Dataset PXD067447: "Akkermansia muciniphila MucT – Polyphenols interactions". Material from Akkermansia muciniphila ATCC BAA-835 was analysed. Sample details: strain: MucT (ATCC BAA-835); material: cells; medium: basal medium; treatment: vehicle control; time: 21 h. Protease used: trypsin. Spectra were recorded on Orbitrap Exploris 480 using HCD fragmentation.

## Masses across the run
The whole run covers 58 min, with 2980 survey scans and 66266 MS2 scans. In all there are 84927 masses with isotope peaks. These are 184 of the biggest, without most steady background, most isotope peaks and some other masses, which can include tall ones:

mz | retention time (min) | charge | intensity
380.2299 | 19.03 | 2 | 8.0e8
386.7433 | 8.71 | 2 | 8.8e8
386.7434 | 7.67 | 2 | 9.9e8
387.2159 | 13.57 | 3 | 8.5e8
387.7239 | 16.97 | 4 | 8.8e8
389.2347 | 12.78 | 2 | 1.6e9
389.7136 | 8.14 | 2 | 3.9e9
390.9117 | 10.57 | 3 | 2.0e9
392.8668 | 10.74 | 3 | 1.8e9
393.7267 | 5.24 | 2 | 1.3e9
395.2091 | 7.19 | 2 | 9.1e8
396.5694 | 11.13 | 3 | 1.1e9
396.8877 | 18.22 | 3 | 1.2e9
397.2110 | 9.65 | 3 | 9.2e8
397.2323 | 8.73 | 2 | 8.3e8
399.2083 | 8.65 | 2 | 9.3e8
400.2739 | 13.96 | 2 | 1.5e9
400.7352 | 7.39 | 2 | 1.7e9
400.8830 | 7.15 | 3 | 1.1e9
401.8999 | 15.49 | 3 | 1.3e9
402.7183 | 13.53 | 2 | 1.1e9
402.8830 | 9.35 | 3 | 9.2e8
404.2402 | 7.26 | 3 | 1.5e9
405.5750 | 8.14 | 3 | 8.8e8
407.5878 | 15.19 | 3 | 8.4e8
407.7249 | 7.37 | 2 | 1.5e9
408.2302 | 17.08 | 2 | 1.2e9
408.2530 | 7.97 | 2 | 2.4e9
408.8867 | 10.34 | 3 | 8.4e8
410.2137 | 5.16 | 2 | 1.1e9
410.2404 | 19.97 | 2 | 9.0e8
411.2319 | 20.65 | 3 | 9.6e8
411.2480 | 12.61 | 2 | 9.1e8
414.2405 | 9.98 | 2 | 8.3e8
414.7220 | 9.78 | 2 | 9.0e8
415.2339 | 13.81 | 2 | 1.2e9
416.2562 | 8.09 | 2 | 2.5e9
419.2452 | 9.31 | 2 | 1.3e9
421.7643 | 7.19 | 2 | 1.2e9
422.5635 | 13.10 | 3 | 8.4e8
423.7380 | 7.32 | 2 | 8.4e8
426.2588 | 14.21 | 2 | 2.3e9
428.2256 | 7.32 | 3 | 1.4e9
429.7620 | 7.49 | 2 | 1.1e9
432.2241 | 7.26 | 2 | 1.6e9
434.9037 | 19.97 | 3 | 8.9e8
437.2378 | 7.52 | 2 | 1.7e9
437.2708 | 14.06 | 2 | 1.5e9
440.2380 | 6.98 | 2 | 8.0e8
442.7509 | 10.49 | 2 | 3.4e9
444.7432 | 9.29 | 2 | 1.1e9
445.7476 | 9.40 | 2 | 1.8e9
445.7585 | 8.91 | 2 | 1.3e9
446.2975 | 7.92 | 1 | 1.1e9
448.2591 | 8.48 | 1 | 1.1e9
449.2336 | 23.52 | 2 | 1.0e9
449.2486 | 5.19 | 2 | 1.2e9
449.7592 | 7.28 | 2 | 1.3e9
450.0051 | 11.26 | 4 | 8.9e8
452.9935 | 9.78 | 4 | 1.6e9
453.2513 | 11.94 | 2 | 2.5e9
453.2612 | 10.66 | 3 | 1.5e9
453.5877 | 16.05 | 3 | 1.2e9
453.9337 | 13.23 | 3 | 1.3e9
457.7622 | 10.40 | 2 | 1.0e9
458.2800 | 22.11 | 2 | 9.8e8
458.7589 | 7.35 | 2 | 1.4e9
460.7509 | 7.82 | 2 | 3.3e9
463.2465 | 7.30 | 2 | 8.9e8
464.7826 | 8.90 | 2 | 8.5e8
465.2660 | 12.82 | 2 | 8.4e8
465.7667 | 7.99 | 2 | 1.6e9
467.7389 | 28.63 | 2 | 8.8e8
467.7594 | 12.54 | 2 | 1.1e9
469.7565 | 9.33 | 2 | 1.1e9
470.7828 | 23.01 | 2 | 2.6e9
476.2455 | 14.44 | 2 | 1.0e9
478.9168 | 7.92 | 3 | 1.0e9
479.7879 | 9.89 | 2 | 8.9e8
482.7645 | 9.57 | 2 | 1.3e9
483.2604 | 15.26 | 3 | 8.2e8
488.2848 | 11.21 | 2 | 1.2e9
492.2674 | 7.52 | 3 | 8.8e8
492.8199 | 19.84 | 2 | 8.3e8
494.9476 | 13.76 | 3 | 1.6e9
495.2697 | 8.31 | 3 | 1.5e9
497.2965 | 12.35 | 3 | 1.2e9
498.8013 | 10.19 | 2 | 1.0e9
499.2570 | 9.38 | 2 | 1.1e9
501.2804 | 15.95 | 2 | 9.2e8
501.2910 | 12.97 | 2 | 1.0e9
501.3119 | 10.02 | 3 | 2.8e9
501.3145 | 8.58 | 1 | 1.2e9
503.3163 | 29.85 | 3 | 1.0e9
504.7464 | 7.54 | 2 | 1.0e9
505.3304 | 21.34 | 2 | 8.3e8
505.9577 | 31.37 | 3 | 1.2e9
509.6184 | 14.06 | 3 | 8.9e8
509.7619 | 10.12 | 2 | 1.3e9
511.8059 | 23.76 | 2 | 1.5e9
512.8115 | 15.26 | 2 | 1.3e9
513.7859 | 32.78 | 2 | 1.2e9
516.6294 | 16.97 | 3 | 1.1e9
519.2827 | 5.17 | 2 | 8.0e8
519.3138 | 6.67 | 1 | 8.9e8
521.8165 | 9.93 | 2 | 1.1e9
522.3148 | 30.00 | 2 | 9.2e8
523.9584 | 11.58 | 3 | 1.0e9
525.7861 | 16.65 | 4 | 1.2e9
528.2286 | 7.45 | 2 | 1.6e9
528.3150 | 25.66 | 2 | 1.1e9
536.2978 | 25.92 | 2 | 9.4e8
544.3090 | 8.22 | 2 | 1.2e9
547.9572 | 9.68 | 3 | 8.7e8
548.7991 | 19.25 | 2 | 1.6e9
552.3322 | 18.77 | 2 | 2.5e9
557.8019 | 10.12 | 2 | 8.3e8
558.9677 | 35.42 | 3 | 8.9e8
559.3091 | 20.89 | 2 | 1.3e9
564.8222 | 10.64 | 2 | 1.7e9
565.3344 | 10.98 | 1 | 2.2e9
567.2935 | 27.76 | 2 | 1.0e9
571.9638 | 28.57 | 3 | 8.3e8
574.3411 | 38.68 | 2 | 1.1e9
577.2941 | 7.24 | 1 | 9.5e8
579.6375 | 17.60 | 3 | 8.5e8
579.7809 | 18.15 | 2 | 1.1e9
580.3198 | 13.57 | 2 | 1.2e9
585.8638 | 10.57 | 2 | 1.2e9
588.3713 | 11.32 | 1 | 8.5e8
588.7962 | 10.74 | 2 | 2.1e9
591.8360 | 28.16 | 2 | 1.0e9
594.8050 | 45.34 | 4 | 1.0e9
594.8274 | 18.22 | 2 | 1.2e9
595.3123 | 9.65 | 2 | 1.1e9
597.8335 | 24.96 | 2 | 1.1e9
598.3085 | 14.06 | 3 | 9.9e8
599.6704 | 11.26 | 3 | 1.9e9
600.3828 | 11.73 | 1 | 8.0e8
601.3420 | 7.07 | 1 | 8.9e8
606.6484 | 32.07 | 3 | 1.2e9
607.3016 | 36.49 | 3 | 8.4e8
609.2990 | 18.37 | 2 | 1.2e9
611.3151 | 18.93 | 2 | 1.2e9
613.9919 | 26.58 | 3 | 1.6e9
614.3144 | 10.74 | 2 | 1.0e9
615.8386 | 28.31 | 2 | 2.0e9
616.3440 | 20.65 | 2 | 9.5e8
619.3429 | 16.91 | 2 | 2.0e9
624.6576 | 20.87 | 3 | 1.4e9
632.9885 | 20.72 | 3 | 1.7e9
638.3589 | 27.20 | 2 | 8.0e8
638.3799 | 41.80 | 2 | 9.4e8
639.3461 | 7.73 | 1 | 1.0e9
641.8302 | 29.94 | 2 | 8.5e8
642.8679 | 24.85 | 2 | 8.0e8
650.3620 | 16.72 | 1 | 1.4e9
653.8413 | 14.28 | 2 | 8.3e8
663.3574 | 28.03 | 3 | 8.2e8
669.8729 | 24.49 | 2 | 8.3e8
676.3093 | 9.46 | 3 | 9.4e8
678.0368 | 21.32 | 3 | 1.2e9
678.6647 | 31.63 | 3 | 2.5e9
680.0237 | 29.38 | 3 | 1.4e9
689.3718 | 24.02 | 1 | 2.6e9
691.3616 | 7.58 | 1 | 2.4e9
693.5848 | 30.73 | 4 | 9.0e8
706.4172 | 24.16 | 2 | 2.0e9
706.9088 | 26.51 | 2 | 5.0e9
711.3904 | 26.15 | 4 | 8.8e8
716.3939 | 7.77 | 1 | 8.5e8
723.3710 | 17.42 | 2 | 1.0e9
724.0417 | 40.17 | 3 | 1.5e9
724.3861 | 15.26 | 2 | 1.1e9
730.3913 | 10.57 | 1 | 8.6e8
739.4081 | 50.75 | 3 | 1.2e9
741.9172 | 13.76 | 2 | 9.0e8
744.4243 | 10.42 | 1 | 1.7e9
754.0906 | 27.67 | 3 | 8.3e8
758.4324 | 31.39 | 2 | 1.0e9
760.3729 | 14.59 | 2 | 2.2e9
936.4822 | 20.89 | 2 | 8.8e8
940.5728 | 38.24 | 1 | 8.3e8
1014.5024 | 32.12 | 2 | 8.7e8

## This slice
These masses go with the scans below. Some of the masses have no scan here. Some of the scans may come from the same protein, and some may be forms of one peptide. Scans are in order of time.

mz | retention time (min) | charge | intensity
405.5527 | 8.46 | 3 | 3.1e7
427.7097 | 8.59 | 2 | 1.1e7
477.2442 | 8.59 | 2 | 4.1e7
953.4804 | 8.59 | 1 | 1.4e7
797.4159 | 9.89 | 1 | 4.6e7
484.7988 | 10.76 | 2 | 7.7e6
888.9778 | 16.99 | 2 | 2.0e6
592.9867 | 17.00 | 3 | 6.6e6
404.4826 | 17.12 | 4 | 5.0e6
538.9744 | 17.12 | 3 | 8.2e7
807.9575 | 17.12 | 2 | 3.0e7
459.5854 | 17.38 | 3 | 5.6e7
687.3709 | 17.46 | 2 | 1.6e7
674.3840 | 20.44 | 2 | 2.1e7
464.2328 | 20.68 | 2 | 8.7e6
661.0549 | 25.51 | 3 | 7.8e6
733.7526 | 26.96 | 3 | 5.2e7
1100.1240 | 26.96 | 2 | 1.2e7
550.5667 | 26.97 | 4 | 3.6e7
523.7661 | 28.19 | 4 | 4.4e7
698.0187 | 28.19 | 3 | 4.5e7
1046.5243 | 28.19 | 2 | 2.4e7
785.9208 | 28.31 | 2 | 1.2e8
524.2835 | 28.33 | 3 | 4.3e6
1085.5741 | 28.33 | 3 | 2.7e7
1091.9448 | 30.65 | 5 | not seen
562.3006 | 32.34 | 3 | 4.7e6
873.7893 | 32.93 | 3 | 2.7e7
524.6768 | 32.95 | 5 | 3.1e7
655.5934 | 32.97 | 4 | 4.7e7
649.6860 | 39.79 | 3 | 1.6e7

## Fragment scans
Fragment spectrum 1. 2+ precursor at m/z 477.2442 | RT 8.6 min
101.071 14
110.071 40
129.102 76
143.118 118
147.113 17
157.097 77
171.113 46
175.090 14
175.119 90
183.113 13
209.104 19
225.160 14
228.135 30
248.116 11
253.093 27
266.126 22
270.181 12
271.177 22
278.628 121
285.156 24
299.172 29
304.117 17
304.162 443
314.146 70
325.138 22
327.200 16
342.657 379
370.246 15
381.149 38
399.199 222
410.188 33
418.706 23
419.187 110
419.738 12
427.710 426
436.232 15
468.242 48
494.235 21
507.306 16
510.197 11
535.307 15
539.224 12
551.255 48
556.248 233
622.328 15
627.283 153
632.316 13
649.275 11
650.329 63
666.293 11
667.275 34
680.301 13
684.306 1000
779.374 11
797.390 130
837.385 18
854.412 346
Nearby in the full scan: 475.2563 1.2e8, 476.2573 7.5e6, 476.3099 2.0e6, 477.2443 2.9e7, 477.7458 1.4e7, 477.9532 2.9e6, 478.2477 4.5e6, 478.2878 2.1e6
Peaks accounted for: 175.119 (y1 +R); 304.162 (y2 +E); 419.187 (y3 +D); 556.248 (y4 +H); 278.628 (y4^2); 627.283 (y5 +A); 314.146 (y5^2); 684.306 (y6 +G); 342.657 (y6^2); 797.390 (y7 +I); 399.199 (y7^2); 854.412 (y8 +G); 427.710 (y8^2); 157.097 (b2 +VG); 270.181 (b3 +I); 327.200 (b4 +G); 650.329 (b7 +AHD); 779.374 (b8 +E); 539.224 (y4-NH3); 666.293 (y6-H2O); 667.275 (y6-NH3); 837.385 (y8-NH3); 418.706 (y8-H2O^2); 632.316 (b7-H2O); 129.102 (a2); 622.328 (a7); 468.242 (parent-H2O^2); 143.118 (internal GI-CO); 171.113 (internal GI); 209.104 (internal AH); 228.135 (internal GIG); 253.093 (internal HD); 266.126 (internal GAH); 299.172 (internal GIGA); 381.149 (internal GAHD); 110.071 (imm. H)
Potential peptides:
#1 VGIGAHDER - 99%
From: Hyalurononglucosaminidase (Amuc_0052, B2ULA9)

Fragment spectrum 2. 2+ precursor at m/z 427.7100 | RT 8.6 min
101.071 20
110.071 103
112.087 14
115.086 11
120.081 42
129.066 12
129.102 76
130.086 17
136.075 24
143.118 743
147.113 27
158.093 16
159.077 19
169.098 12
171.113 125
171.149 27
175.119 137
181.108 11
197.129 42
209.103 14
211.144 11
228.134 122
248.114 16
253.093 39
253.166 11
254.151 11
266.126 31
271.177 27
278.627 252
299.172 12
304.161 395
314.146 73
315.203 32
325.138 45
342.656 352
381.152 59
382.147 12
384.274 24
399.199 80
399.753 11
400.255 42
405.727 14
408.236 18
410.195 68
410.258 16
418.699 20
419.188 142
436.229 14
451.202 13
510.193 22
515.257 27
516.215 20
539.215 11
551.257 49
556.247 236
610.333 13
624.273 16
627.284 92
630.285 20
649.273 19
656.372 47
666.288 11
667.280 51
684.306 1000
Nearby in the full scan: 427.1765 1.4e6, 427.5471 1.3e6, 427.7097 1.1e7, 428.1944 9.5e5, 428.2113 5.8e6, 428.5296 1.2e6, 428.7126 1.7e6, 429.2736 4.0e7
Compared with scan 1, the neutral mass is about 99.07 Da lighter. The two peak together, so the shorter may have broken off the longer in the ion source. The peaks in common include that scan's y3, y4, y4^2, y5, y5^2, y6, y6^2 and y7^2. Moved by the same mass: scan 1's b3 to 171.113 (b2 here), b4 to 228.134 (b3 here), b7 to 551.257 (b6 here).
Peaks accounted for: 175.119 (y1 +R); 304.161 (y2 +E); 419.188 (y3 +D); 556.247 (y4 +H); 278.627 (y4^2); 627.284 (y5 +A); 314.146 (y5^2); 684.306 (y6 +G); 342.656 (y6^2); 399.199 (y7^2 +I); 171.113 (b2 +GI); 228.134 (b3 +G); 299.172 (b4 +A); 436.229 (b5 +H); 551.257 (b6 +D); 158.093 (y1-NH3); 539.215 (y4-NH3); 667.280 (y6-NH3); 143.118 (a2); 271.177 (a4); 408.236 (a5); 101.071 (internal GA-CO); 129.066 (internal GA); 181.108 (internal AH-CO); 209.103 (internal AH); 253.093 (internal HD); 266.126 (internal GAH); 381.152 (internal GAHD); 110.071 (imm. H); 112.087 (imm. R-NH3)
Potential peptides:
#1 GIGAHDER - 99%
From: Hyalurononglucosaminidase (Amuc_0052, B2ULA9)

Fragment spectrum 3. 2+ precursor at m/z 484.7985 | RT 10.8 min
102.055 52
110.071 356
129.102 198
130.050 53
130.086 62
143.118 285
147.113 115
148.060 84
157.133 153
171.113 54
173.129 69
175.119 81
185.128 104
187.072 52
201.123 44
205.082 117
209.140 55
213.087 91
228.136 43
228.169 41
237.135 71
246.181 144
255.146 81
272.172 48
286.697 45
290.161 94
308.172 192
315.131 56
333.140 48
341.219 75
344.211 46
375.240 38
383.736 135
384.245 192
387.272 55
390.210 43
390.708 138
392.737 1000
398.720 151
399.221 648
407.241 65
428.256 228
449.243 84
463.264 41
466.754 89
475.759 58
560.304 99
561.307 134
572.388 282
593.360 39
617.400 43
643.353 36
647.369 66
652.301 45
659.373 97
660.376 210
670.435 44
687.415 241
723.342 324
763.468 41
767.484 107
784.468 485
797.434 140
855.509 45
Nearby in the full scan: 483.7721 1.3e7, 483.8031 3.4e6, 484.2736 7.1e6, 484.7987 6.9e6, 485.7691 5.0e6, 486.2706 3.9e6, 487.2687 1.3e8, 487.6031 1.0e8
Peaks accounted for: 175.119 (y1 +R); 387.272 (y3 +IV); 572.388 (y5 +GK); 286.697 (y5^2); 687.415 (y6 +D); 344.211 (y6^2); 784.468 (y7 +P); 392.737 (y7^2); 855.509 (y8 +A); 428.256 (y8^2); 185.128 (b2 +IA); 383.736 (y7-H2O^2); 157.133 (a2)
Potential peptides:
#1 IAPDGKIVR - 99%
From: Uncharacterized protein (Amuc_1409, B2UKV9)
Looks chimeric with: GIHVKVQGE, charge 2, m/z 483.77; its peaks: 148.060 (y1); 171.113 (b2); 205.082 (y2); 308.172 (b3); 333.140 (y3); 407.241 (b4); 560.304 (y5); 659.373 (y6)

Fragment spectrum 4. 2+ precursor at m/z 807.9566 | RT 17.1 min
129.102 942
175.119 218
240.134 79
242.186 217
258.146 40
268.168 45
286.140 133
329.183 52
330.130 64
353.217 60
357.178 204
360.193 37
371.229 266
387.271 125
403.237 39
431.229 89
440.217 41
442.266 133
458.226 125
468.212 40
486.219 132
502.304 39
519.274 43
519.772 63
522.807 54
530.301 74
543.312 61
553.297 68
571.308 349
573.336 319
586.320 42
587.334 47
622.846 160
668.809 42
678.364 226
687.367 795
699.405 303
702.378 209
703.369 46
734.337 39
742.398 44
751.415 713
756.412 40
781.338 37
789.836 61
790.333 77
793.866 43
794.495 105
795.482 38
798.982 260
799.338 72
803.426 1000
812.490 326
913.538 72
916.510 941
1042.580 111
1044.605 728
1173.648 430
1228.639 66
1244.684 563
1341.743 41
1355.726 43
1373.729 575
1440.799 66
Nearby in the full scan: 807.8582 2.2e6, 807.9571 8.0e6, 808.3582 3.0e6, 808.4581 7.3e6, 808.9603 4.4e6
Peaks accounted for: 175.119 (y1 +R); 387.271 (y3 +LV); 573.336 (y5 +GE); 702.378 (y6 +E); 803.426 (y7 +T); 916.510 (y8 +I); 1044.605 (y9 +K); 522.807 (y9^2); 1173.648 (y10 +E); 587.334 (y10^2); 1244.684 (y11 +A); 622.846 (y11^2); 1373.729 (y12 +E); 687.367 (y12^2); 751.415 (y13^2 +K); 242.186 (b2 +IK); 371.229 (b3 +E); 442.266 (b4 +A); 571.308 (b5 +E); 699.405 (b6 +K); 812.490 (b7 +I); 913.538 (b8 +T); 1042.580 (b9 +E); 1228.639 (b11 +GE); 1440.799 (b13 +LV); 1355.726 (y12-H2O); 678.364 (y12-H2O^2); 353.217 (b3-H2O); 553.297 (b5-H2O); 543.312 (a5); 240.134 (internal KE-H2O); 258.146 (internal KE); 329.183 (internal KEA); 330.130 (internal EAE); 458.226 (internal KEAE)
Potential peptides:
#1 IKEAEKITEGELVR - 99%
From: Uncharacterized protein (Amuc_1409, B2UKV9)

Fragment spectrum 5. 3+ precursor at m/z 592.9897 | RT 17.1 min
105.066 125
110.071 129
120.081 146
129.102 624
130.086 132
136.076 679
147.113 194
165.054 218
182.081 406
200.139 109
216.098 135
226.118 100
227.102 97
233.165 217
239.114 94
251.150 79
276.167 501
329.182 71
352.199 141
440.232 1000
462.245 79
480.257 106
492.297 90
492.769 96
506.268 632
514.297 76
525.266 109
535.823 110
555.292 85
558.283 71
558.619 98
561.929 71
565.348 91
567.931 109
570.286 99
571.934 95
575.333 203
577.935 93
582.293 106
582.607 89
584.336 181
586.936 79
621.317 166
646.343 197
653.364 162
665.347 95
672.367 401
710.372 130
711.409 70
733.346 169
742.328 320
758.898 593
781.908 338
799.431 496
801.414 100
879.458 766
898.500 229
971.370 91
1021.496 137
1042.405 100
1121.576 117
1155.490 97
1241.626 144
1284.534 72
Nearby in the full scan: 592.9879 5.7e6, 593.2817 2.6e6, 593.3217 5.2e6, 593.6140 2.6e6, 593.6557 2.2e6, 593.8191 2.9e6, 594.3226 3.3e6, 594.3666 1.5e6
Peaks accounted for: 147.113 (y1 +K); 525.266 (y5); 653.364 (y6 +K); 879.458 (y8 +PE); 440.232 (y8^2); 514.297 (b6); 799.431 (b9 +LDG); 898.500 (b10 +V); 129.102 (y1-H2O); 130.086 (y1-NH3); 216.098 (internal SGA); 570.286 (internal PEKSGA); 136.076 (imm. Y)
Potential peptides:
#1 AGGSKLLDGVPEKSGAYK - 90%
From: Hyalurononglucosaminidase (Amuc_0052, B2ULA9)

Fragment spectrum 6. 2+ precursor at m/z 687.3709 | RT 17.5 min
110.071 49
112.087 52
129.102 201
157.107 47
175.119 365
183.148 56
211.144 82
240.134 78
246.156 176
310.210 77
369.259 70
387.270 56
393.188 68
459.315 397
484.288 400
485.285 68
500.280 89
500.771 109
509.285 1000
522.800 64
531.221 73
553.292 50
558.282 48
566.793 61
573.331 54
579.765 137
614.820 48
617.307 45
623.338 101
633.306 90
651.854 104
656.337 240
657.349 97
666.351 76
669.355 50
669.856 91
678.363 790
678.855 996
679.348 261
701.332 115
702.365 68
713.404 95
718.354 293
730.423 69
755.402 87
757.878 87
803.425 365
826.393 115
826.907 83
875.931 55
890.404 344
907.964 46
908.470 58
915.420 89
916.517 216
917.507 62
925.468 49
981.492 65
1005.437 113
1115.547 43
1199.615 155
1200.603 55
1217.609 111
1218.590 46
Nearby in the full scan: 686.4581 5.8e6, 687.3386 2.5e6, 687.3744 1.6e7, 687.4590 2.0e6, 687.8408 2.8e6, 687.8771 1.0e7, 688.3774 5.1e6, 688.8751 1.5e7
Compared with scan 4, this peptide measures about 241.17 Da lighter. Recurring here: that scan's y1, y3, y5, y6, y7, y8 and y9^2. Moved by the same mass: that scan's b13 to 1199.615 (b11 here).
Peaks accounted for: 175.119 (y1 +R); 387.270 (y3 +LV); 573.331 (y5 +GE); 702.365 (y6 +E); 803.425 (y7 +T); 916.517 (y8 +I); 522.800 (y9^2 +K); 1199.615 (b11); 157.107 (y1-H2O); 369.259 (y3-H2O); 553.292 (b5-H2O); 678.363 (parent-H2O^2); 678.855 (parent-NH3^2); 112.087 (imm. R-NH3)
Potential peptides:
#1 EAEKITEGELVR - 99%
From: Uncharacterized protein (Amuc_1409, B2UKV9)

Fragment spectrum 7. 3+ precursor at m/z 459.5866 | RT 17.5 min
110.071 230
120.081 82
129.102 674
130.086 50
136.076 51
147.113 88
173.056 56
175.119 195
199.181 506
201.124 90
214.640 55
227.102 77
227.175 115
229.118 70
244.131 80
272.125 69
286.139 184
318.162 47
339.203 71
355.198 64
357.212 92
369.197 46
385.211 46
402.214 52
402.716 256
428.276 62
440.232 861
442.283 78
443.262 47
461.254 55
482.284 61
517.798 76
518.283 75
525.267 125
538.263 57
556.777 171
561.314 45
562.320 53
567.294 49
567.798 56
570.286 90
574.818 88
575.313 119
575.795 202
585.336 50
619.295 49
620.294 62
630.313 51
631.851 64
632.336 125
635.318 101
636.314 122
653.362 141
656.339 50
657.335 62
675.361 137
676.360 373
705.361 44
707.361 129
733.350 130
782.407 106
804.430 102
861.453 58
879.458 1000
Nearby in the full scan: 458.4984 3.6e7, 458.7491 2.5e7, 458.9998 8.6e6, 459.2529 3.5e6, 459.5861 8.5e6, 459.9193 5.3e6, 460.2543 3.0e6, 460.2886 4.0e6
Relative to scan 5, this peptide measures about 400.21 Da lighter. Shared peaks include that scan's y1, y5, y6, y8 and y8^2.
Peaks accounted for: 147.113 (y1 +K); 525.267 (y5); 653.362 (y6 +K); 782.407 (y7 +E); 879.458 (y8 +P); 440.232 (y8^2); 518.283 (y10^2 +GV); 575.795 (y11^2 +D); 632.336 (y12^2 +L); 227.175 (b2 +LL); 129.102 (y1-H2O); 130.086 (y1-NH3); 861.453 (y8-H2O); 461.254 (b9-H2O^2); 199.181 (a2); 173.056 (internal DG); 201.124 (internal LD-CO); 227.102 (internal PE); 229.118 (internal LD); 272.125 (internal DGV); 286.139 (internal LDG); 355.198 (internal PEK); 385.211 (internal LDGV); 570.286 (internal PEKSGA); 136.076 (imm. Y)
Potential peptides:
#1 LLDGVPEKSGAYK - 99%
From: Hyalurononglucosaminidase (Amuc_0052, B2ULA9)

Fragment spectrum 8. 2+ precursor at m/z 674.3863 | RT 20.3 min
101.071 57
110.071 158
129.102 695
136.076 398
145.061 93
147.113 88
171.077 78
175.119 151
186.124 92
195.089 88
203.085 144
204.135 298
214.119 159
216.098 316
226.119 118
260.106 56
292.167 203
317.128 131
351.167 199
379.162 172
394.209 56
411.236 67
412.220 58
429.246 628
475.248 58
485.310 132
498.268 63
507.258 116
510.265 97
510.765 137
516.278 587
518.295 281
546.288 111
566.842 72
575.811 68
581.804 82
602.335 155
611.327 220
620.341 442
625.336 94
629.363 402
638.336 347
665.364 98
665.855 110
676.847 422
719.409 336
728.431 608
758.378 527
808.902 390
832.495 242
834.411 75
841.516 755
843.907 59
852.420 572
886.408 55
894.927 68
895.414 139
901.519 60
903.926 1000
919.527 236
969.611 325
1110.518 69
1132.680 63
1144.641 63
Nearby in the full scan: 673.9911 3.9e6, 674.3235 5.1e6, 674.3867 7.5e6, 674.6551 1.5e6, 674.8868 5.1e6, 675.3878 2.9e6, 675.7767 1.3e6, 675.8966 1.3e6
Peaks accounted for: 147.113 (y1 +K); 204.135 (y2 +G); 429.246 (y4 +PQ); 516.278 (y5 +S); 629.363 (y6 +I); 728.431 (y7 +V); 841.516 (y8 +L); 969.611 (y9 +K); 485.310 (y9^2); 1132.680 (y10 +Y); 566.842 (y10^2); 145.061 (b2 +SG); 216.098 (b3 +A); 379.162 (b4 +Y); 507.258 (b5 +K); 620.341 (b6 +L); 719.409 (b7 +V); 832.495 (b8 +I); 919.527 (b9 +S); 1144.641 (b11 +PQ); 129.102 (y1-H2O); 186.124 (y2-H2O); 411.236 (y4-H2O); 412.220 (y4-NH3); 498.268 (y5-H2O); 602.335 (b6-H2O); 901.519 (b9-H2O); 351.167 (a4); 226.119 (internal PQ); 292.167 (internal YK); 101.071 (imm. Q); 136.076 (imm. Y)
Potential peptides:
#1 SGAYKLVISPQGK - 99%
From: Hyalurononglucosaminidase (Amuc_0052, B2ULA9)

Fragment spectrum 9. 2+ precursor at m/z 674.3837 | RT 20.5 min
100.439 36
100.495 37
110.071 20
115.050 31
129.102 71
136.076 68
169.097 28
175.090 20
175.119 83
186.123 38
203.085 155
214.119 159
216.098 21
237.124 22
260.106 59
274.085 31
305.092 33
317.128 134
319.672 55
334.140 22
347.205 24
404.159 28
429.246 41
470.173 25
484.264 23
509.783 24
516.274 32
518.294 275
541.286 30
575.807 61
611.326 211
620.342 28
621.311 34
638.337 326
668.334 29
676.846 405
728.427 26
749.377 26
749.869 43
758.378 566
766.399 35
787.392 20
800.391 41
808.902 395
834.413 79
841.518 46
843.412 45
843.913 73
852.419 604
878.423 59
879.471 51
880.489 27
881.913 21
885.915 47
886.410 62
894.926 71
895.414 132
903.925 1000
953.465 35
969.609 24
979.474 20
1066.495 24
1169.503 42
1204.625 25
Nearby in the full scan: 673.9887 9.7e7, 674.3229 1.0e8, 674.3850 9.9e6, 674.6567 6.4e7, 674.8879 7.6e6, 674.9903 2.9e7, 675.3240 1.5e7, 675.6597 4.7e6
The same precursor as scan 8 and at about the same time. Shared peaks include scan 8's b3, b6, y4, y5, y7, y8 and y9.
Peaks accounted for: 429.246 (y4); 516.274 (y5 +S); 728.427 (y7 +VI); 841.518 (y8 +L); 969.609 (y9 +K); 216.098 (b3 +SGA); 620.342 (b6 +YKL); 129.102 (y1-H2O); 186.123 (y2-H2O); 136.076 (imm. Y)
Potential peptides:
#1 SGAYKLVISPQGK - 90%
From: Hyalurononglucosaminidase (Amuc_0052, B2ULA9)
Looks chimeric with: GGVCSTYMADRLQPGHTAR, charge 3, m/z 673.99; its peaks: 115.050 (b2); 175.119 (y1); 214.119 (b3); 317.128 (b4); 347.205 (y3); 404.159 (b5); 484.264 (y4); 541.286 (y5); 638.337 (y6); 766.399 (y7)

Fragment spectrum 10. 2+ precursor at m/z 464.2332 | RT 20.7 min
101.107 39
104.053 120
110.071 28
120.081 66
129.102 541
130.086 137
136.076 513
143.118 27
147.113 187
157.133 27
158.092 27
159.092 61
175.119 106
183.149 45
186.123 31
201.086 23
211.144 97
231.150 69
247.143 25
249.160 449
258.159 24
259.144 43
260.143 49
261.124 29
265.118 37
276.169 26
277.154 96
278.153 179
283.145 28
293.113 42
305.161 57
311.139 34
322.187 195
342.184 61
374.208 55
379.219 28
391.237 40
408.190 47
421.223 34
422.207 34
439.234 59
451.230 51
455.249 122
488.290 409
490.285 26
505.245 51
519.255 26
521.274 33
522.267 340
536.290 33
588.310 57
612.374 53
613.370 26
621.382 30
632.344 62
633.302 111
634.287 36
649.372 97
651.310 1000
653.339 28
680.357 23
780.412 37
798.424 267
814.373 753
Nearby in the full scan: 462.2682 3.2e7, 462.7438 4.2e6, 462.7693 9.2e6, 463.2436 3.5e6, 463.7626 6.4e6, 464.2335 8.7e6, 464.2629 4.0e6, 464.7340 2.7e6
Peaks accounted for: 175.119 (y1 +R); 322.187 (y2 +F); 451.230 (y3 +E); 522.267 (y4 +A); 651.310 (y5 +E); 814.373 (y6 +Y); 277.154 (b2 +IY); 158.092 (y1-NH3); 305.161 (y2-NH3); 505.245 (y4-NH3); 633.302 (y5-H2O); 634.287 (y5-NH3); 259.144 (b2-H2O); 249.160 (a2); 201.086 (internal EA); 265.118 (internal YE-CO); 293.113 (internal YE); 120.081 (imm. F); 136.076 (imm. Y)
Potential peptides:
#1 IYEAEFR - 99%
From: Uncharacterized protein (Amuc_1409, B2UKV9)
Looks chimeric with: KFYPLMK, charge 2, m/z 463.76; its peaks: 147.113 (y1); 276.169 (b2); 278.153 (y2); 391.237 (y3); 439.234 (b3); 488.290 (y4); 536.290 (b4); 649.372 (b5); 780.412 (b6); 798.424 (y6)

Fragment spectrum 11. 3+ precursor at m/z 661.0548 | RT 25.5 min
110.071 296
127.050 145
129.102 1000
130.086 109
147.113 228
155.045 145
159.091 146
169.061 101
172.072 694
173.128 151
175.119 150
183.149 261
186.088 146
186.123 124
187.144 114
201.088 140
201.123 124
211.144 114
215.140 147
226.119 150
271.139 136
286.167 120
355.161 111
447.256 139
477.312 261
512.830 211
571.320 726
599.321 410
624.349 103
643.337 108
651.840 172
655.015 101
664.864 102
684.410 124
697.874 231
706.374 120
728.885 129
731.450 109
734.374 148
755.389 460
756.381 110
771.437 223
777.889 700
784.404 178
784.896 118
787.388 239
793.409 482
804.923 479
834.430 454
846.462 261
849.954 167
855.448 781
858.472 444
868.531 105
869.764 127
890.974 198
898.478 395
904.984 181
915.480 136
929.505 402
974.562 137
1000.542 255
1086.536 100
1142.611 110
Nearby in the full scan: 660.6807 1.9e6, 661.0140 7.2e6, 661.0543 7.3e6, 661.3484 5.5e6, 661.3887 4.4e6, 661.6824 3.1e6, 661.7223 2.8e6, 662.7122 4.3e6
Peaks accounted for: 175.119 (y1 +R); 571.320 (y5); 286.167 (y5^2); 684.410 (y6 +L); 771.437 (y7 +S); 858.472 (y8 +S); 929.505 (y9 +A); 1000.542 (y10 +A); 868.531 (b7)
Potential peptides:
#1 IVRIKEEIAASSLPEAVR - 90%
From: Uncharacterized protein (Amuc_1409, B2UKV9)

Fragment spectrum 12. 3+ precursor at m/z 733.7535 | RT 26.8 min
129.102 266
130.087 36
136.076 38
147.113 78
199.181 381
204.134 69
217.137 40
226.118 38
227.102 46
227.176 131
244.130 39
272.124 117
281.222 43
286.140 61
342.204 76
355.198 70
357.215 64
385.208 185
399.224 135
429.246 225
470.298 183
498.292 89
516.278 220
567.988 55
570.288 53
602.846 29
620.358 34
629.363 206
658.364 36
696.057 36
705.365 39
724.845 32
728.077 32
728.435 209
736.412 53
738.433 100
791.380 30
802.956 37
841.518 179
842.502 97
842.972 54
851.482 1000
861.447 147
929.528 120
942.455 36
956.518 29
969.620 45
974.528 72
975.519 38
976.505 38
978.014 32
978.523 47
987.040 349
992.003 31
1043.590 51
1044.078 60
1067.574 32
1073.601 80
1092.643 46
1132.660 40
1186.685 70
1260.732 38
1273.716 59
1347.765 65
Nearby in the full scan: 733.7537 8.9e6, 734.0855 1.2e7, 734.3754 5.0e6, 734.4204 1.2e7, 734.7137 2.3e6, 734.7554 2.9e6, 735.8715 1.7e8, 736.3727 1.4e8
Relative to scan 7, this peptide measures about 822.50 Da heavier. Shared peaks include that scan's b2 and y1. Shifted by that mass, divided by the ion's charge: scan 7's y5 to 1347.765 (y13 here), y8^2 to 851.482 (y16^2 here), y10^2 to 929.528 (y18^2 here), y11^2 to 987.040 (y19^2 here), y12^2 to 1043.590 (y20^2 here).
Peaks accounted for: 147.113 (y1 +K); 204.134 (y2 +G); 429.246 (y4 +PQ); 516.278 (y5 +S); 629.363 (y6 +I); 728.435 (y7 +V); 841.518 (y8 +L); 1260.732 (y12); 1347.765 (y13 +S); 738.433 (y14^2 +K); 802.956 (y15^2 +E); 851.482 (y16^2 +P); 929.528 (y18^2 +GV); 987.040 (y19^2 +D); 658.364 (y19^3); 1043.590 (y20^2 +L); 696.057 (y20^3); 227.176 (b2 +LL); 342.204 (b3 +D); 399.224 (b4 +G); 498.292 (b5 +V); 1067.574 (b11); 736.412 (b14^2 +YKL); 129.102 (y1-H2O); 130.087 (y1-NH3); 1186.685 (y11-NH3); 842.972 (y16-NH3^2); 978.523 (b10-H2O); 199.181 (a2); 470.298 (a5); 728.077 (parent-NH3^3); 226.118 (internal PQ); 227.102 (internal PE); 272.124 (internal DGV); 286.140 (internal LDG); 355.198 (internal PEK); 385.208 (internal LDGV); 570.288 (internal PEKSGA); 136.076 (imm. Y)
Potential peptides:
#1 LLDGVPEKSGAYKLVISPQGK - 99%
From: Hyalurononglucosaminidase (Amuc_0052, B2ULA9)

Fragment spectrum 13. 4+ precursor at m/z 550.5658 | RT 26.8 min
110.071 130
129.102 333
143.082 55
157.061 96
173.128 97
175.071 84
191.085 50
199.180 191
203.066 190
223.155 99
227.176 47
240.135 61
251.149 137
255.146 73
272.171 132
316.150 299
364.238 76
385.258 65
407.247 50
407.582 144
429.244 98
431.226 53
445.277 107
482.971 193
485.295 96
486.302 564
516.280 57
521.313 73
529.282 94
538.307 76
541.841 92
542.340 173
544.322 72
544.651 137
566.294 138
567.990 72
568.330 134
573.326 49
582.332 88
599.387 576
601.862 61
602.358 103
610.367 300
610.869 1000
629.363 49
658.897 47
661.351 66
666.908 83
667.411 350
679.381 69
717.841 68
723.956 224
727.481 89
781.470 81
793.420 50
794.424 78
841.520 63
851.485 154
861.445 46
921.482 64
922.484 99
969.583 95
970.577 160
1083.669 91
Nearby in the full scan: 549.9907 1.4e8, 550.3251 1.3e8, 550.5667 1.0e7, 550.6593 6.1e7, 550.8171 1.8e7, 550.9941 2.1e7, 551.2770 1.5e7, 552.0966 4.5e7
The same neutral mass as scan 12, at another charge and at about the same time. The peaks in common include scan 12's b2, y4, y5, y6, y8 and y16^2.
Peaks accounted for: 429.244 (y4); 516.280 (y5 +S); 629.363 (y6 +I); 841.520 (y8 +LV); 602.358 (y11^2 +AYK); 851.485 (y16^2); 567.990 (y16^3); 227.176 (b2 +LL); 129.102 (y1-H2O); 922.484 (b9-NH3); 199.180 (a2); 568.330 (y16^3+i)
Potential peptides:
#1 LLDGVPEKSGAYKLVISPQGK - 90%
From: Hyalurononglucosaminidase (Amuc_0052, B2ULA9)
Looks chimeric with: SDLIHINQKLTIPR, charge 3, m/z 549.99; its peaks: 203.066 (b2); 272.171 (y2); 316.150 (b3); 385.258 (y3); 486.302 (y4); 566.294 (b5); 599.387 (y5); 679.381 (b6); 727.481 (y6); 793.420 (b7); 921.482 (b8); 969.583 (y8)

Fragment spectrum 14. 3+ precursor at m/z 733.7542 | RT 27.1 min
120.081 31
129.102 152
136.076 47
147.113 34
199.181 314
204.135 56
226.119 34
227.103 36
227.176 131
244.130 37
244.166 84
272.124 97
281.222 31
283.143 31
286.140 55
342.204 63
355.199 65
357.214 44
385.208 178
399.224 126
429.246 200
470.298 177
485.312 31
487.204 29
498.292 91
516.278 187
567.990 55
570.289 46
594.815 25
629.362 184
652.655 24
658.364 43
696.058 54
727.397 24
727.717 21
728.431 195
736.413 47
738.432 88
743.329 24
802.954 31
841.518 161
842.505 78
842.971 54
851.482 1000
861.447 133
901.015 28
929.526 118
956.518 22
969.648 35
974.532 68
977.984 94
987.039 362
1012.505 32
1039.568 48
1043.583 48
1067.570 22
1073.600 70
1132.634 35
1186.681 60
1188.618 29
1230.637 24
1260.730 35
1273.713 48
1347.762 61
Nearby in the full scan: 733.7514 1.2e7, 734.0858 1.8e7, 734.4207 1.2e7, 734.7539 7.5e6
Same precursor as scan 12 and at about the same time. The peaks in common include scan 12's y14^2, y15^2, y16^2, y18^2, y19^2, y19^3, y20^2 and y20^3.
Peaks accounted for: 147.113 (y1 +K); 204.135 (y2 +G); 429.246 (y4 +PQ); 516.278 (y5 +S); 629.362 (y6 +I); 728.431 (y7 +V); 841.518 (y8 +L); 485.312 (y9^2 +K); 1260.730 (y12 +GAY); 1347.762 (y13 +S); 738.432 (y14^2 +K); 802.954 (y15^2 +E); 851.482 (y16^2 +P); 901.015 (y17^2 +V); 929.526 (y18^2 +G); 987.039 (y19^2 +D); 658.364 (y19^3); 1043.583 (y20^2 +L); 696.058 (y20^3); 227.176 (b2 +LL); 342.204 (b3 +D); 399.224 (b4 +G); 498.292 (b5 +V); 1067.570 (b11); 1230.637 (b12 +Y); 736.413 (b14^2 +KL); 129.102 (y1-H2O); 1186.681 (y11-NH3); 842.971 (y16-NH3^2); 199.181 (a2); 470.298 (a5); 226.119 (internal PQ); 227.103 (internal PE); 272.124 (internal DGV); 283.143 (internal PQG); 286.140 (internal LDG); 355.199 (internal PEK); 385.208 (internal LDGV); 570.289 (internal PEKSGA); 136.076 (imm. Y)
Potential peptides:
#1 LLDGVPEKSGAYKLVISPQGK - 99%
From: Hyalurononglucosaminidase (Amuc_0052, B2ULA9)

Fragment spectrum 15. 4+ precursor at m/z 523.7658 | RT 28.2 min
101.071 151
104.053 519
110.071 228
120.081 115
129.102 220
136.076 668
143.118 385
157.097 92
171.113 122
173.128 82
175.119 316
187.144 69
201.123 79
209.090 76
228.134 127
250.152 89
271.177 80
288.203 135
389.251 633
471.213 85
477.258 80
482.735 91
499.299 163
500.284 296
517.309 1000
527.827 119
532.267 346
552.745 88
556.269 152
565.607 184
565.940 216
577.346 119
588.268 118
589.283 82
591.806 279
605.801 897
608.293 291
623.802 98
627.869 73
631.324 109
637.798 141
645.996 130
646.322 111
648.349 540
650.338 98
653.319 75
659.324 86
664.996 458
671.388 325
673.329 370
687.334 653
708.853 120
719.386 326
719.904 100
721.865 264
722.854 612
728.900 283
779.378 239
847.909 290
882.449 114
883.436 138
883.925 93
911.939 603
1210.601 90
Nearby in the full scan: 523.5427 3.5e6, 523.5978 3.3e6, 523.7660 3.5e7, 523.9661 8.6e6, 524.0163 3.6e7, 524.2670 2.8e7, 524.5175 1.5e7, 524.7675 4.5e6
Against scan 1, the neutral mass is about 1138.56 Da heavier. Recurring here: scan 1's b2 and y1. Moved by the same mass, divided by the ion's charge: scan 1's y4^2 to 847.909 (y14^2 here), y6^2 to 911.939 (y16^2 here).
Peaks accounted for: 175.119 (y1 +R); 288.203 (y2 +L); 389.251 (y3 +T); 517.309 (y4 +Q); 648.349 (y5 +M); 719.386 (y6 +A); 882.449 (y7 +Y); 721.865 (y12^2); 847.909 (y14^2 +HD); 565.607 (y14^3); 589.283 (y15^3 +A); 911.939 (y16^2 +G); 608.293 (y16^3); 664.996 (y18^3 +GI); 157.097 (b2 +VG); 532.267 (b11^2); 1210.601 (b12 +F); 605.801 (b12^2); 687.334 (b13^2 +Y); 722.854 (b14^2 +A); 271.177 (y2-NH3); 499.299 (y4-H2O); 500.284 (y4-NH3); 250.152 (y4-H2O^2); 631.324 (y5-NH3); 129.102 (a2); 143.118 (internal GI-CO); 171.113 (internal GI); 228.134 (internal GIG); 101.071 (imm. Q); 104.053 (imm. M); 110.071 (imm. H); 120.081 (imm. F); 136.076 (imm. Y); 565.940 (y14^3+i)
Potential peptides:
#1 VGIGAHDERGAFYAMQTLR - 99%
From: Hyalurononglucosaminidase (Amuc_0052, B2ULA9)

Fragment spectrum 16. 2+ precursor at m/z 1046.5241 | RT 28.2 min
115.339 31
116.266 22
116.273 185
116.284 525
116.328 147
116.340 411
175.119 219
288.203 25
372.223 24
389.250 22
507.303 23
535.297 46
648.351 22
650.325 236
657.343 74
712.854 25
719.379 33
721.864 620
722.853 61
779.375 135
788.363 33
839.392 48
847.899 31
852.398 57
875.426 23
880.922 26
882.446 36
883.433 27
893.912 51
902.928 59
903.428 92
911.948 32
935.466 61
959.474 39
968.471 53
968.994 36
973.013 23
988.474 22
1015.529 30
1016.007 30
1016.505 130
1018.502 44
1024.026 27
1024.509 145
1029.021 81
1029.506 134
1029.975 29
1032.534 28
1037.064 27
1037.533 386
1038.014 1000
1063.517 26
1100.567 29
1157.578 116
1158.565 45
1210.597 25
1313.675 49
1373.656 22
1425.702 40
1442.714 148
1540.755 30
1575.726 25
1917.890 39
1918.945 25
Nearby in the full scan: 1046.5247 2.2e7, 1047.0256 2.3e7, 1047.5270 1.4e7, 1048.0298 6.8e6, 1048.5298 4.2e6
The same neutral mass as scan 15, in a different charge state and at about the same time. The peaks in common include scan 15's y2, y3, y5, y6, y7, y12^2, y14^2 and y16^2.
Peaks accounted for: 175.119 (y1 +R); 288.203 (y2 +L); 389.250 (y3 +T); 648.351 (y5 +MQ); 719.379 (y6 +A); 882.446 (y7 +Y); 1029.506 (y8 +F); 1100.567 (y9 +A); 1157.578 (y10 +G); 1313.675 (y11 +R); 657.343 (y11^2); 1442.714 (y12 +E); 721.864 (y12^2); 847.899 (y14^2 +HD); 883.433 (y15^2 +A); 911.948 (y16^2 +G); 968.471 (y17^2 +I); 535.297 (b6); 650.325 (b7 +D); 779.375 (b8 +E); 935.466 (b9 +R); 1063.517 (b11 +GA); 1210.597 (b12 +F); 1373.656 (b13 +Y); 722.853 (b14^2 +A); 1575.726 (b15 +M); 788.363 (b15^2); 852.398 (b16^2 +Q); 902.928 (b17^2 +T); 1917.890 (b18 +L); 959.474 (b18^2); 372.223 (y3-NH3); 1425.702 (y12-NH3); 712.854 (y12-H2O^2); 839.392 (y14-NH3^2); 903.428 (y16-NH3^2); 1918.945 (y17-NH3); 988.474 (y18-NH3^2); 893.912 (b17-H2O^2); 507.303 (a6); 1037.533 (parent-H2O^2); 1038.014 (parent-NH3^2)
Potential peptides:
#1 VGIGAHDERGAFYAMQTLR - 99%
From: Hyalurononglucosaminidase (Amuc_0052, B2ULA9)

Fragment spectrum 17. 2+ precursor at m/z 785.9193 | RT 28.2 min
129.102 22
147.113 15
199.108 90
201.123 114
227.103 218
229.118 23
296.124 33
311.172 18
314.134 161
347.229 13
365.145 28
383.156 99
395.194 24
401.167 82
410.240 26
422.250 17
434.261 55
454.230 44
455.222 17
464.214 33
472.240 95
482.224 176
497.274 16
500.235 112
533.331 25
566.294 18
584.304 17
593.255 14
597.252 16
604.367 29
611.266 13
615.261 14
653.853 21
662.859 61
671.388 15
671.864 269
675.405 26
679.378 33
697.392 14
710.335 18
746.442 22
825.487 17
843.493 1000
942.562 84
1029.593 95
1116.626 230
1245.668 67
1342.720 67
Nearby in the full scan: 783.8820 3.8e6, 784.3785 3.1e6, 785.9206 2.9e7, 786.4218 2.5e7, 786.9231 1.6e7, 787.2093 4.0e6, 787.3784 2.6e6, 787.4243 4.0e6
Peaks accounted for: 147.113 (y1 +K); 347.229 (y3 +SI); 434.261 (y4 +S); 533.331 (y5 +V); 604.367 (y6 +A); 675.405 (y7 +A); 746.442 (y8 +A); 843.493 (y9 +P); 422.250 (y9^2); 942.562 (y10 +V); 1029.593 (y11 +S); 1116.626 (y12 +S); 1245.668 (y13 +E); 1342.720 (y14 +P); 671.864 (y14^2); 229.118 (b2 +DI); 129.102 (y1-H2O); 825.487 (y9-H2O); 662.859 (y14-H2O^2); 611.266 (b6-H2O); 710.335 (b7-H2O); 201.123 (a2); 199.108 (internal PE-CO); 227.103 (internal PE); 296.124 (internal PES-H2O); 311.172 (internal PAAA); 314.134 (internal PES); 401.167 (internal PESS); 410.240 (internal PAAAV); 497.274 (internal PAAAVS); 500.235 (internal PESSV)
Potential peptides:
#1 DIPESSVPAAAVSSIK - 99%
From: Uncharacterized protein (Amuc_1409, B2UKV9)

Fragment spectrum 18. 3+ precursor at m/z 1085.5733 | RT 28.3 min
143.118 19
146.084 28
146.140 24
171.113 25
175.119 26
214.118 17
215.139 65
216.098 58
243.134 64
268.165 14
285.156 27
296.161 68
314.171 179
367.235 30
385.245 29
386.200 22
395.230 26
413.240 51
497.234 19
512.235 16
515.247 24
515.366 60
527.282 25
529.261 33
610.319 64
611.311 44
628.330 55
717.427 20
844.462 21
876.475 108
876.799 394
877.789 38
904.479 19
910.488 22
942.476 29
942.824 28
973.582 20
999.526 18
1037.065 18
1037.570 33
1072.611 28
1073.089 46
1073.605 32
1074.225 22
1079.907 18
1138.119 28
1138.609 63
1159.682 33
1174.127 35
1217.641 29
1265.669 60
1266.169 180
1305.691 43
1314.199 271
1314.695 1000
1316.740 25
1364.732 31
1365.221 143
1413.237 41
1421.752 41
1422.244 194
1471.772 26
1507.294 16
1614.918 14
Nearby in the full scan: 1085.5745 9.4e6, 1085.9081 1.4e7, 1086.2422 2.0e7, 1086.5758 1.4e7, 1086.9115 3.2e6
Peaks accounted for: no ion series assigned
Potential peptides: not identified

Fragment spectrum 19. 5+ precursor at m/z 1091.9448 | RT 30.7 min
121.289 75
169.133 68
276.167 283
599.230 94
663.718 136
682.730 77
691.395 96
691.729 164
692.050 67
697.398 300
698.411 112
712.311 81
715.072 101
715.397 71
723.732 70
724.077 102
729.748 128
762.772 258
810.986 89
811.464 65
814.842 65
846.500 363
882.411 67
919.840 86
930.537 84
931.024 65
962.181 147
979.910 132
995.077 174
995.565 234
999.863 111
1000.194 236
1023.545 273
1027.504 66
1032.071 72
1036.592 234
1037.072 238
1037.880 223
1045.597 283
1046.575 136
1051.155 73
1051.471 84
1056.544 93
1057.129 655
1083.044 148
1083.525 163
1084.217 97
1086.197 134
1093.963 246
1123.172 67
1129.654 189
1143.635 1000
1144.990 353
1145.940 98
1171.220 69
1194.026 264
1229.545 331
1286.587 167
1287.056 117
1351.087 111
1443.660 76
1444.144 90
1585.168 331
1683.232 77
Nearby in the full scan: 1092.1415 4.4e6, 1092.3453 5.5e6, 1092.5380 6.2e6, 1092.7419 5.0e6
Peaks accounted for: no ion series assigned
Potential peptides: unknown

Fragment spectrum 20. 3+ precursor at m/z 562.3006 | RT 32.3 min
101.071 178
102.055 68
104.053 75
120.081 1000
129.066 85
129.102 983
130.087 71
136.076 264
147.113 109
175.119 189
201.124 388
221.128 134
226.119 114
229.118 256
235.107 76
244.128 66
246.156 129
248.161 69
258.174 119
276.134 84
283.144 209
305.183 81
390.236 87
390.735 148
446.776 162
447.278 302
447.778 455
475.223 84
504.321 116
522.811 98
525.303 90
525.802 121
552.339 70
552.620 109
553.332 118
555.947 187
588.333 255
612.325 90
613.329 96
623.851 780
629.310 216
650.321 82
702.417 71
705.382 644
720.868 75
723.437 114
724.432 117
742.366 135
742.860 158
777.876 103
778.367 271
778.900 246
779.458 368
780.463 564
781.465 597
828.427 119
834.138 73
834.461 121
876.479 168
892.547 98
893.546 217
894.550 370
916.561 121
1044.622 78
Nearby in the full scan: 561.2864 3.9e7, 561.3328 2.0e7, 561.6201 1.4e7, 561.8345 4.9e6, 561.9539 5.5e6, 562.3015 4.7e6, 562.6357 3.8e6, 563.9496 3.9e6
Peaks accounted for: 147.113 (y1 +K); 248.161 (y2 +T); 305.183 (y3 +G); 702.417 (y6 +RQL); 916.561 (y8 +TL); 1044.622 (y9 +Q); 522.811 (y9^2); 588.333 (y10^2 +M); 623.851 (y11^2 +A); 705.382 (y12^2 +Y); 129.066 (b2 +GA); 276.134 (b3 +F); 129.102 (y1-H2O); 130.087 (y1-NH3); 201.124 (y4-NH3^2); 101.071 (a2); 104.053 (imm. M); 120.081 (imm. F); 136.076 (imm. Y)
Potential peptides:
#1 GAFYAMQTLRQLGTK - 99%
From: Hyalurononglucosaminidase (Amuc_0052, B2ULA9)

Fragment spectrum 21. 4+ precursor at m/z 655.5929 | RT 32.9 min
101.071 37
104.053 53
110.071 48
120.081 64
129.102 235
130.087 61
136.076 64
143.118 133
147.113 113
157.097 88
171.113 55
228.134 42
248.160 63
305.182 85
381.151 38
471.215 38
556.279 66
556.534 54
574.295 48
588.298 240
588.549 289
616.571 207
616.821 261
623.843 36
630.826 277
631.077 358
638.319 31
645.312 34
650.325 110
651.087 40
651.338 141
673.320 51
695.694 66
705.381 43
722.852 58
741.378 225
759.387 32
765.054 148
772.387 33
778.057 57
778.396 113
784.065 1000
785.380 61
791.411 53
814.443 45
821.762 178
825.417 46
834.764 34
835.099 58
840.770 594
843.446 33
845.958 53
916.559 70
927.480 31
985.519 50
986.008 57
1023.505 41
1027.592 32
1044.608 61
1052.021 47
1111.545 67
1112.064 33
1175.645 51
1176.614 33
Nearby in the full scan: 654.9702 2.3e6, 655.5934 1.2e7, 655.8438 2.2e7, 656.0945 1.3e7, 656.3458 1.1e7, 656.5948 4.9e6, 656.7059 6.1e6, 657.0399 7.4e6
Relative to scan 15, this peptide measures about 527.31 Da heavier. The peaks in common include that scan's b2 and b14^2. Shifted by that mass, divided by the ion's charge: that scan's y3 to 916.559 (y8 here), y4 to 1044.608 (y9 here), y5 to 1175.645 (y10 here), y12^2 to 985.519 (y17^2 here), y14^2 to 1111.545 (y19^2 here).
Peaks accounted for: 147.113 (y1 +K); 248.160 (y2 +T); 305.182 (y3 +G); 916.559 (y8); 1044.608 (y9 +Q); 1175.645 (y10 +M); 623.843 (y11^2 +A); 705.381 (y12^2 +Y); 814.443 (y14^2 +AF); 985.519 (y17^2 +ERG); 695.694 (y18^3 +D); 1111.545 (y19^2 +H); 741.378 (y19^3); 765.054 (y20^3 +A); 784.065 (y21^3 +G); 588.298 (y21^4); 821.762 (y22^3 +I); 616.571 (y22^4); 840.770 (y23^3 +G); 630.826 (y23^4); 157.097 (b2 +VG); 650.325 (b7); 722.852 (b14^2); 772.387 (b21^3); 791.411 (b22^3 +G); 130.087 (y1-NH3); 1027.592 (y9-NH3); 129.102 (a2); 651.087 (parent-H2O^4); 651.338 (parent-NH3^4); 143.118 (internal GI-CO); 171.113 (internal GI); 228.134 (internal GIG); 381.151 (internal GAHD); 101.071 (imm. Q); 104.053 (imm. M); 110.071 (imm. H); 120.081 (imm. F); 136.076 (imm. Y); 588.549 (y21^4+i); 616.821 (y22^4+i); 631.077 (y23^4+i)
Potential peptides:
#1 VGIGAHDERGAFYAMQTLRQLGTK - 99%
From: Hyalurononglucosaminidase (Amuc_0052, B2ULA9)

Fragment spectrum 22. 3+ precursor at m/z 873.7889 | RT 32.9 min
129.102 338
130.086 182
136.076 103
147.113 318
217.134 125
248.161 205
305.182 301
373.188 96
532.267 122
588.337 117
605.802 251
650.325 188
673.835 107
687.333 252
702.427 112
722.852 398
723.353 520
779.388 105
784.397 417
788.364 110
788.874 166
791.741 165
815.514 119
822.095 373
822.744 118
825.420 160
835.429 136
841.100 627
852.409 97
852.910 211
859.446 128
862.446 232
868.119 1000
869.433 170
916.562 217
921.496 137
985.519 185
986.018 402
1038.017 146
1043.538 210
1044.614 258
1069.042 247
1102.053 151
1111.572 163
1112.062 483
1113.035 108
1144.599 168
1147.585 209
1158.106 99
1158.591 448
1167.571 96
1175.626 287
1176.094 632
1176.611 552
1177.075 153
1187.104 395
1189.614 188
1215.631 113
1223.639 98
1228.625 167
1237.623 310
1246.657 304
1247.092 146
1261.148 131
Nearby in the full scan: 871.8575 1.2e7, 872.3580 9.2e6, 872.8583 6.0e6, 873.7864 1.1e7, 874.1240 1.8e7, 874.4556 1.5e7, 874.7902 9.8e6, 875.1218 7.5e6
The same neutral mass as scan 21, in a different charge state and at about the same time. The peaks in common include that scan's b7, b14^2, y1, y2, y3, y8, y9 and y17^2.
Peaks accounted for: 147.113 (y1 +K); 248.161 (y2 +T); 305.182 (y3 +G); 702.427 (y6 +RQL); 815.514 (y7 +L); 916.562 (y8 +T); 1044.614 (y9 +Q); 588.337 (y10^2 +M); 985.519 (y17^2); 1111.572 (y19^2 +HD); 650.325 (b7); 532.267 (b11^2); 605.802 (b12^2 +F); 687.333 (b13^2 +Y); 722.852 (b14^2 +A); 788.364 (b15^2 +M); 852.409 (b16^2 +Q); 130.086 (y1-NH3); 1228.625 (b23-NH3^2); 129.102 (a2); 868.119 (parent-NH3^3); 136.076 (imm. Y); 723.353 (b14^2+i); 986.018 (y17^2+i)
Potential peptides:
#1 VGIGAHDERGAFYAMQTLRQLGTK - 99%
From: Hyalurononglucosaminidase (Amuc_0052, B2ULA9)

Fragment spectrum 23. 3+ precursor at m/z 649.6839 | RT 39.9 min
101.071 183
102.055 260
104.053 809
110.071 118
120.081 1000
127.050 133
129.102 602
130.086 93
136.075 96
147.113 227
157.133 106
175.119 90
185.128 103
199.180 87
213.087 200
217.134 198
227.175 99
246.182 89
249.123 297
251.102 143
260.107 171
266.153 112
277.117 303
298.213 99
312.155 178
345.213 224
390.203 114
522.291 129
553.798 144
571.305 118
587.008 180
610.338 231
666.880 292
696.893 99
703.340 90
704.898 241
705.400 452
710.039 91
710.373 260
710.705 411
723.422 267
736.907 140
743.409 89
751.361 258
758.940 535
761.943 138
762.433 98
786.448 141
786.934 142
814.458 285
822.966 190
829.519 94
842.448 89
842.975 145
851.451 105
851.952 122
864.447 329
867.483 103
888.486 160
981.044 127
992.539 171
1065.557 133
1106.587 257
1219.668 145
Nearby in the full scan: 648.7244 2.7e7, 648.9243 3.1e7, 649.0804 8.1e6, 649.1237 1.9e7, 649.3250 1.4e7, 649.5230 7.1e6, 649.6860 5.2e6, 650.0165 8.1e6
Peaks accounted for: 147.113 (y1 +K); 246.182 (y2 +V); 522.291 (y4 +EF); 842.448 (b8); 851.451 (b15^2); 129.102 (y1-H2O); 130.086 (y1-NH3); 814.458 (a8); 101.071 (imm. Q); 102.055 (imm. E); 104.053 (imm. M); 120.081 (imm. F); 851.952 (b15^2+i)
Potential peptides:
#1 GDMQALLLNKINNEFVK - 90%
From: a variant or close relative of Hyalurononglucosaminidase (Amuc_0052, B2ULA9)

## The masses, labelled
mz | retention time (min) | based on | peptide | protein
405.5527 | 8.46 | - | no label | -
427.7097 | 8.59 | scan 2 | GIGAHDER | Hyalurononglucosaminidase (B2ULA9)
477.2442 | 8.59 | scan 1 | VGIGAHDER | Hyalurononglucosaminidase (B2ULA9)
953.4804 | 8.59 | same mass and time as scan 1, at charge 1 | VGIGAHDER | Hyalurononglucosaminidase (B2ULA9)
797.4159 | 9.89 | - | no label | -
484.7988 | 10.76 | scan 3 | IAPDGKIVR | Uncharacterized protein (B2UKV9)
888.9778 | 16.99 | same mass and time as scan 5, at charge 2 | AGGSKLLDGVPEKSGAYK | Hyalurononglucosaminidase (B2ULA9)
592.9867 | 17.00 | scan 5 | AGGSKLLDGVPEKSGAYK | Hyalurononglucosaminidase (B2ULA9)
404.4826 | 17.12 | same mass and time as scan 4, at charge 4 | IKEAEKITEGELVR | Uncharacterized protein (B2UKV9)
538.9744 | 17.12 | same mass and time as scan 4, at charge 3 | IKEAEKITEGELVR | Uncharacterized protein (B2UKV9)
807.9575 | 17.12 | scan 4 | IKEAEKITEGELVR | Uncharacterized protein (B2UKV9)
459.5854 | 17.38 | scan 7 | LLDGVPEKSGAYK | Hyalurononglucosaminidase (B2ULA9)
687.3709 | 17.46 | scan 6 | EAEKITEGELVR | Uncharacterized protein (B2UKV9)
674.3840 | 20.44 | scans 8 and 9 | SGAYKLVISPQGK | Hyalurononglucosaminidase (B2ULA9)
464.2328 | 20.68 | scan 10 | IYEAEFR | Uncharacterized protein (B2UKV9)
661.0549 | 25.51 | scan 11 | IVRIKEEIAASSLPEAVR | Uncharacterized protein (B2UKV9)
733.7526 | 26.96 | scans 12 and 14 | LLDGVPEKSGAYKLVISPQGK | Hyalurononglucosaminidase (B2ULA9)
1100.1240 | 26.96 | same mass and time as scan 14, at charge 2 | LLDGVPEKSGAYKLVISPQGK | Hyalurononglucosaminidase (B2ULA9)
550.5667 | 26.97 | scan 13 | LLDGVPEKSGAYKLVISPQGK | Hyalurononglucosaminidase (B2ULA9)
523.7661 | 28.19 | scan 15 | VGIGAHDERGAFYAMQTLR | Hyalurononglucosaminidase (B2ULA9)
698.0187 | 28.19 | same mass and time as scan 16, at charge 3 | VGIGAHDERGAFYAMQTLR | Hyalurononglucosaminidase (B2ULA9)
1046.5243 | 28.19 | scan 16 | VGIGAHDERGAFYAMQTLR | Hyalurononglucosaminidase (B2ULA9)
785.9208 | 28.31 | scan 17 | DIPESSVPAAAVSSIK | Uncharacterized protein (B2UKV9)
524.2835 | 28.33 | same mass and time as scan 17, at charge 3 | DIPESSVPAAAVSSIK | Uncharacterized protein (B2UKV9)
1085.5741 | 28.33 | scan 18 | no label | -
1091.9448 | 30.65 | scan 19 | no label | -
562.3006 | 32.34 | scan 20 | GAFYAMQTLRQLGTK | Hyalurononglucosaminidase (B2ULA9)
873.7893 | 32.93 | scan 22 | VGIGAHDERGAFYAMQTLRQLGTK | Hyalurononglucosaminidase (B2ULA9)
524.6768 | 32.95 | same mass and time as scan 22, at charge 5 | VGIGAHDERGAFYAMQTLRQLGTK | Hyalurononglucosaminidase (B2ULA9)
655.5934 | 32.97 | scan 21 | VGIGAHDERGAFYAMQTLRQLGTK | Hyalurononglucosaminidase (B2ULA9)
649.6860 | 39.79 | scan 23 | GDMQALLLNKINNEFVK | a variant or close relative of Hyalurononglucosaminidase (B2ULA9)

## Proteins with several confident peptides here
- Scans 1, 2, 5, 7, 8, 9, 12, 13, 14, 15, 16, 20, 21, 22 and 23: 10 peptides of Hyalurononglucosaminidase (Amuc_0052, B2ULA9) or of its close relatives.
- Scans 3, 4, 6, 10, 11 and 17: 6 peptides of Uncharacterized protein (Amuc_1409, B2UKV9). These scans cover residues 23-38, 59-65, 75-98 and 110-123 of its 150 residues.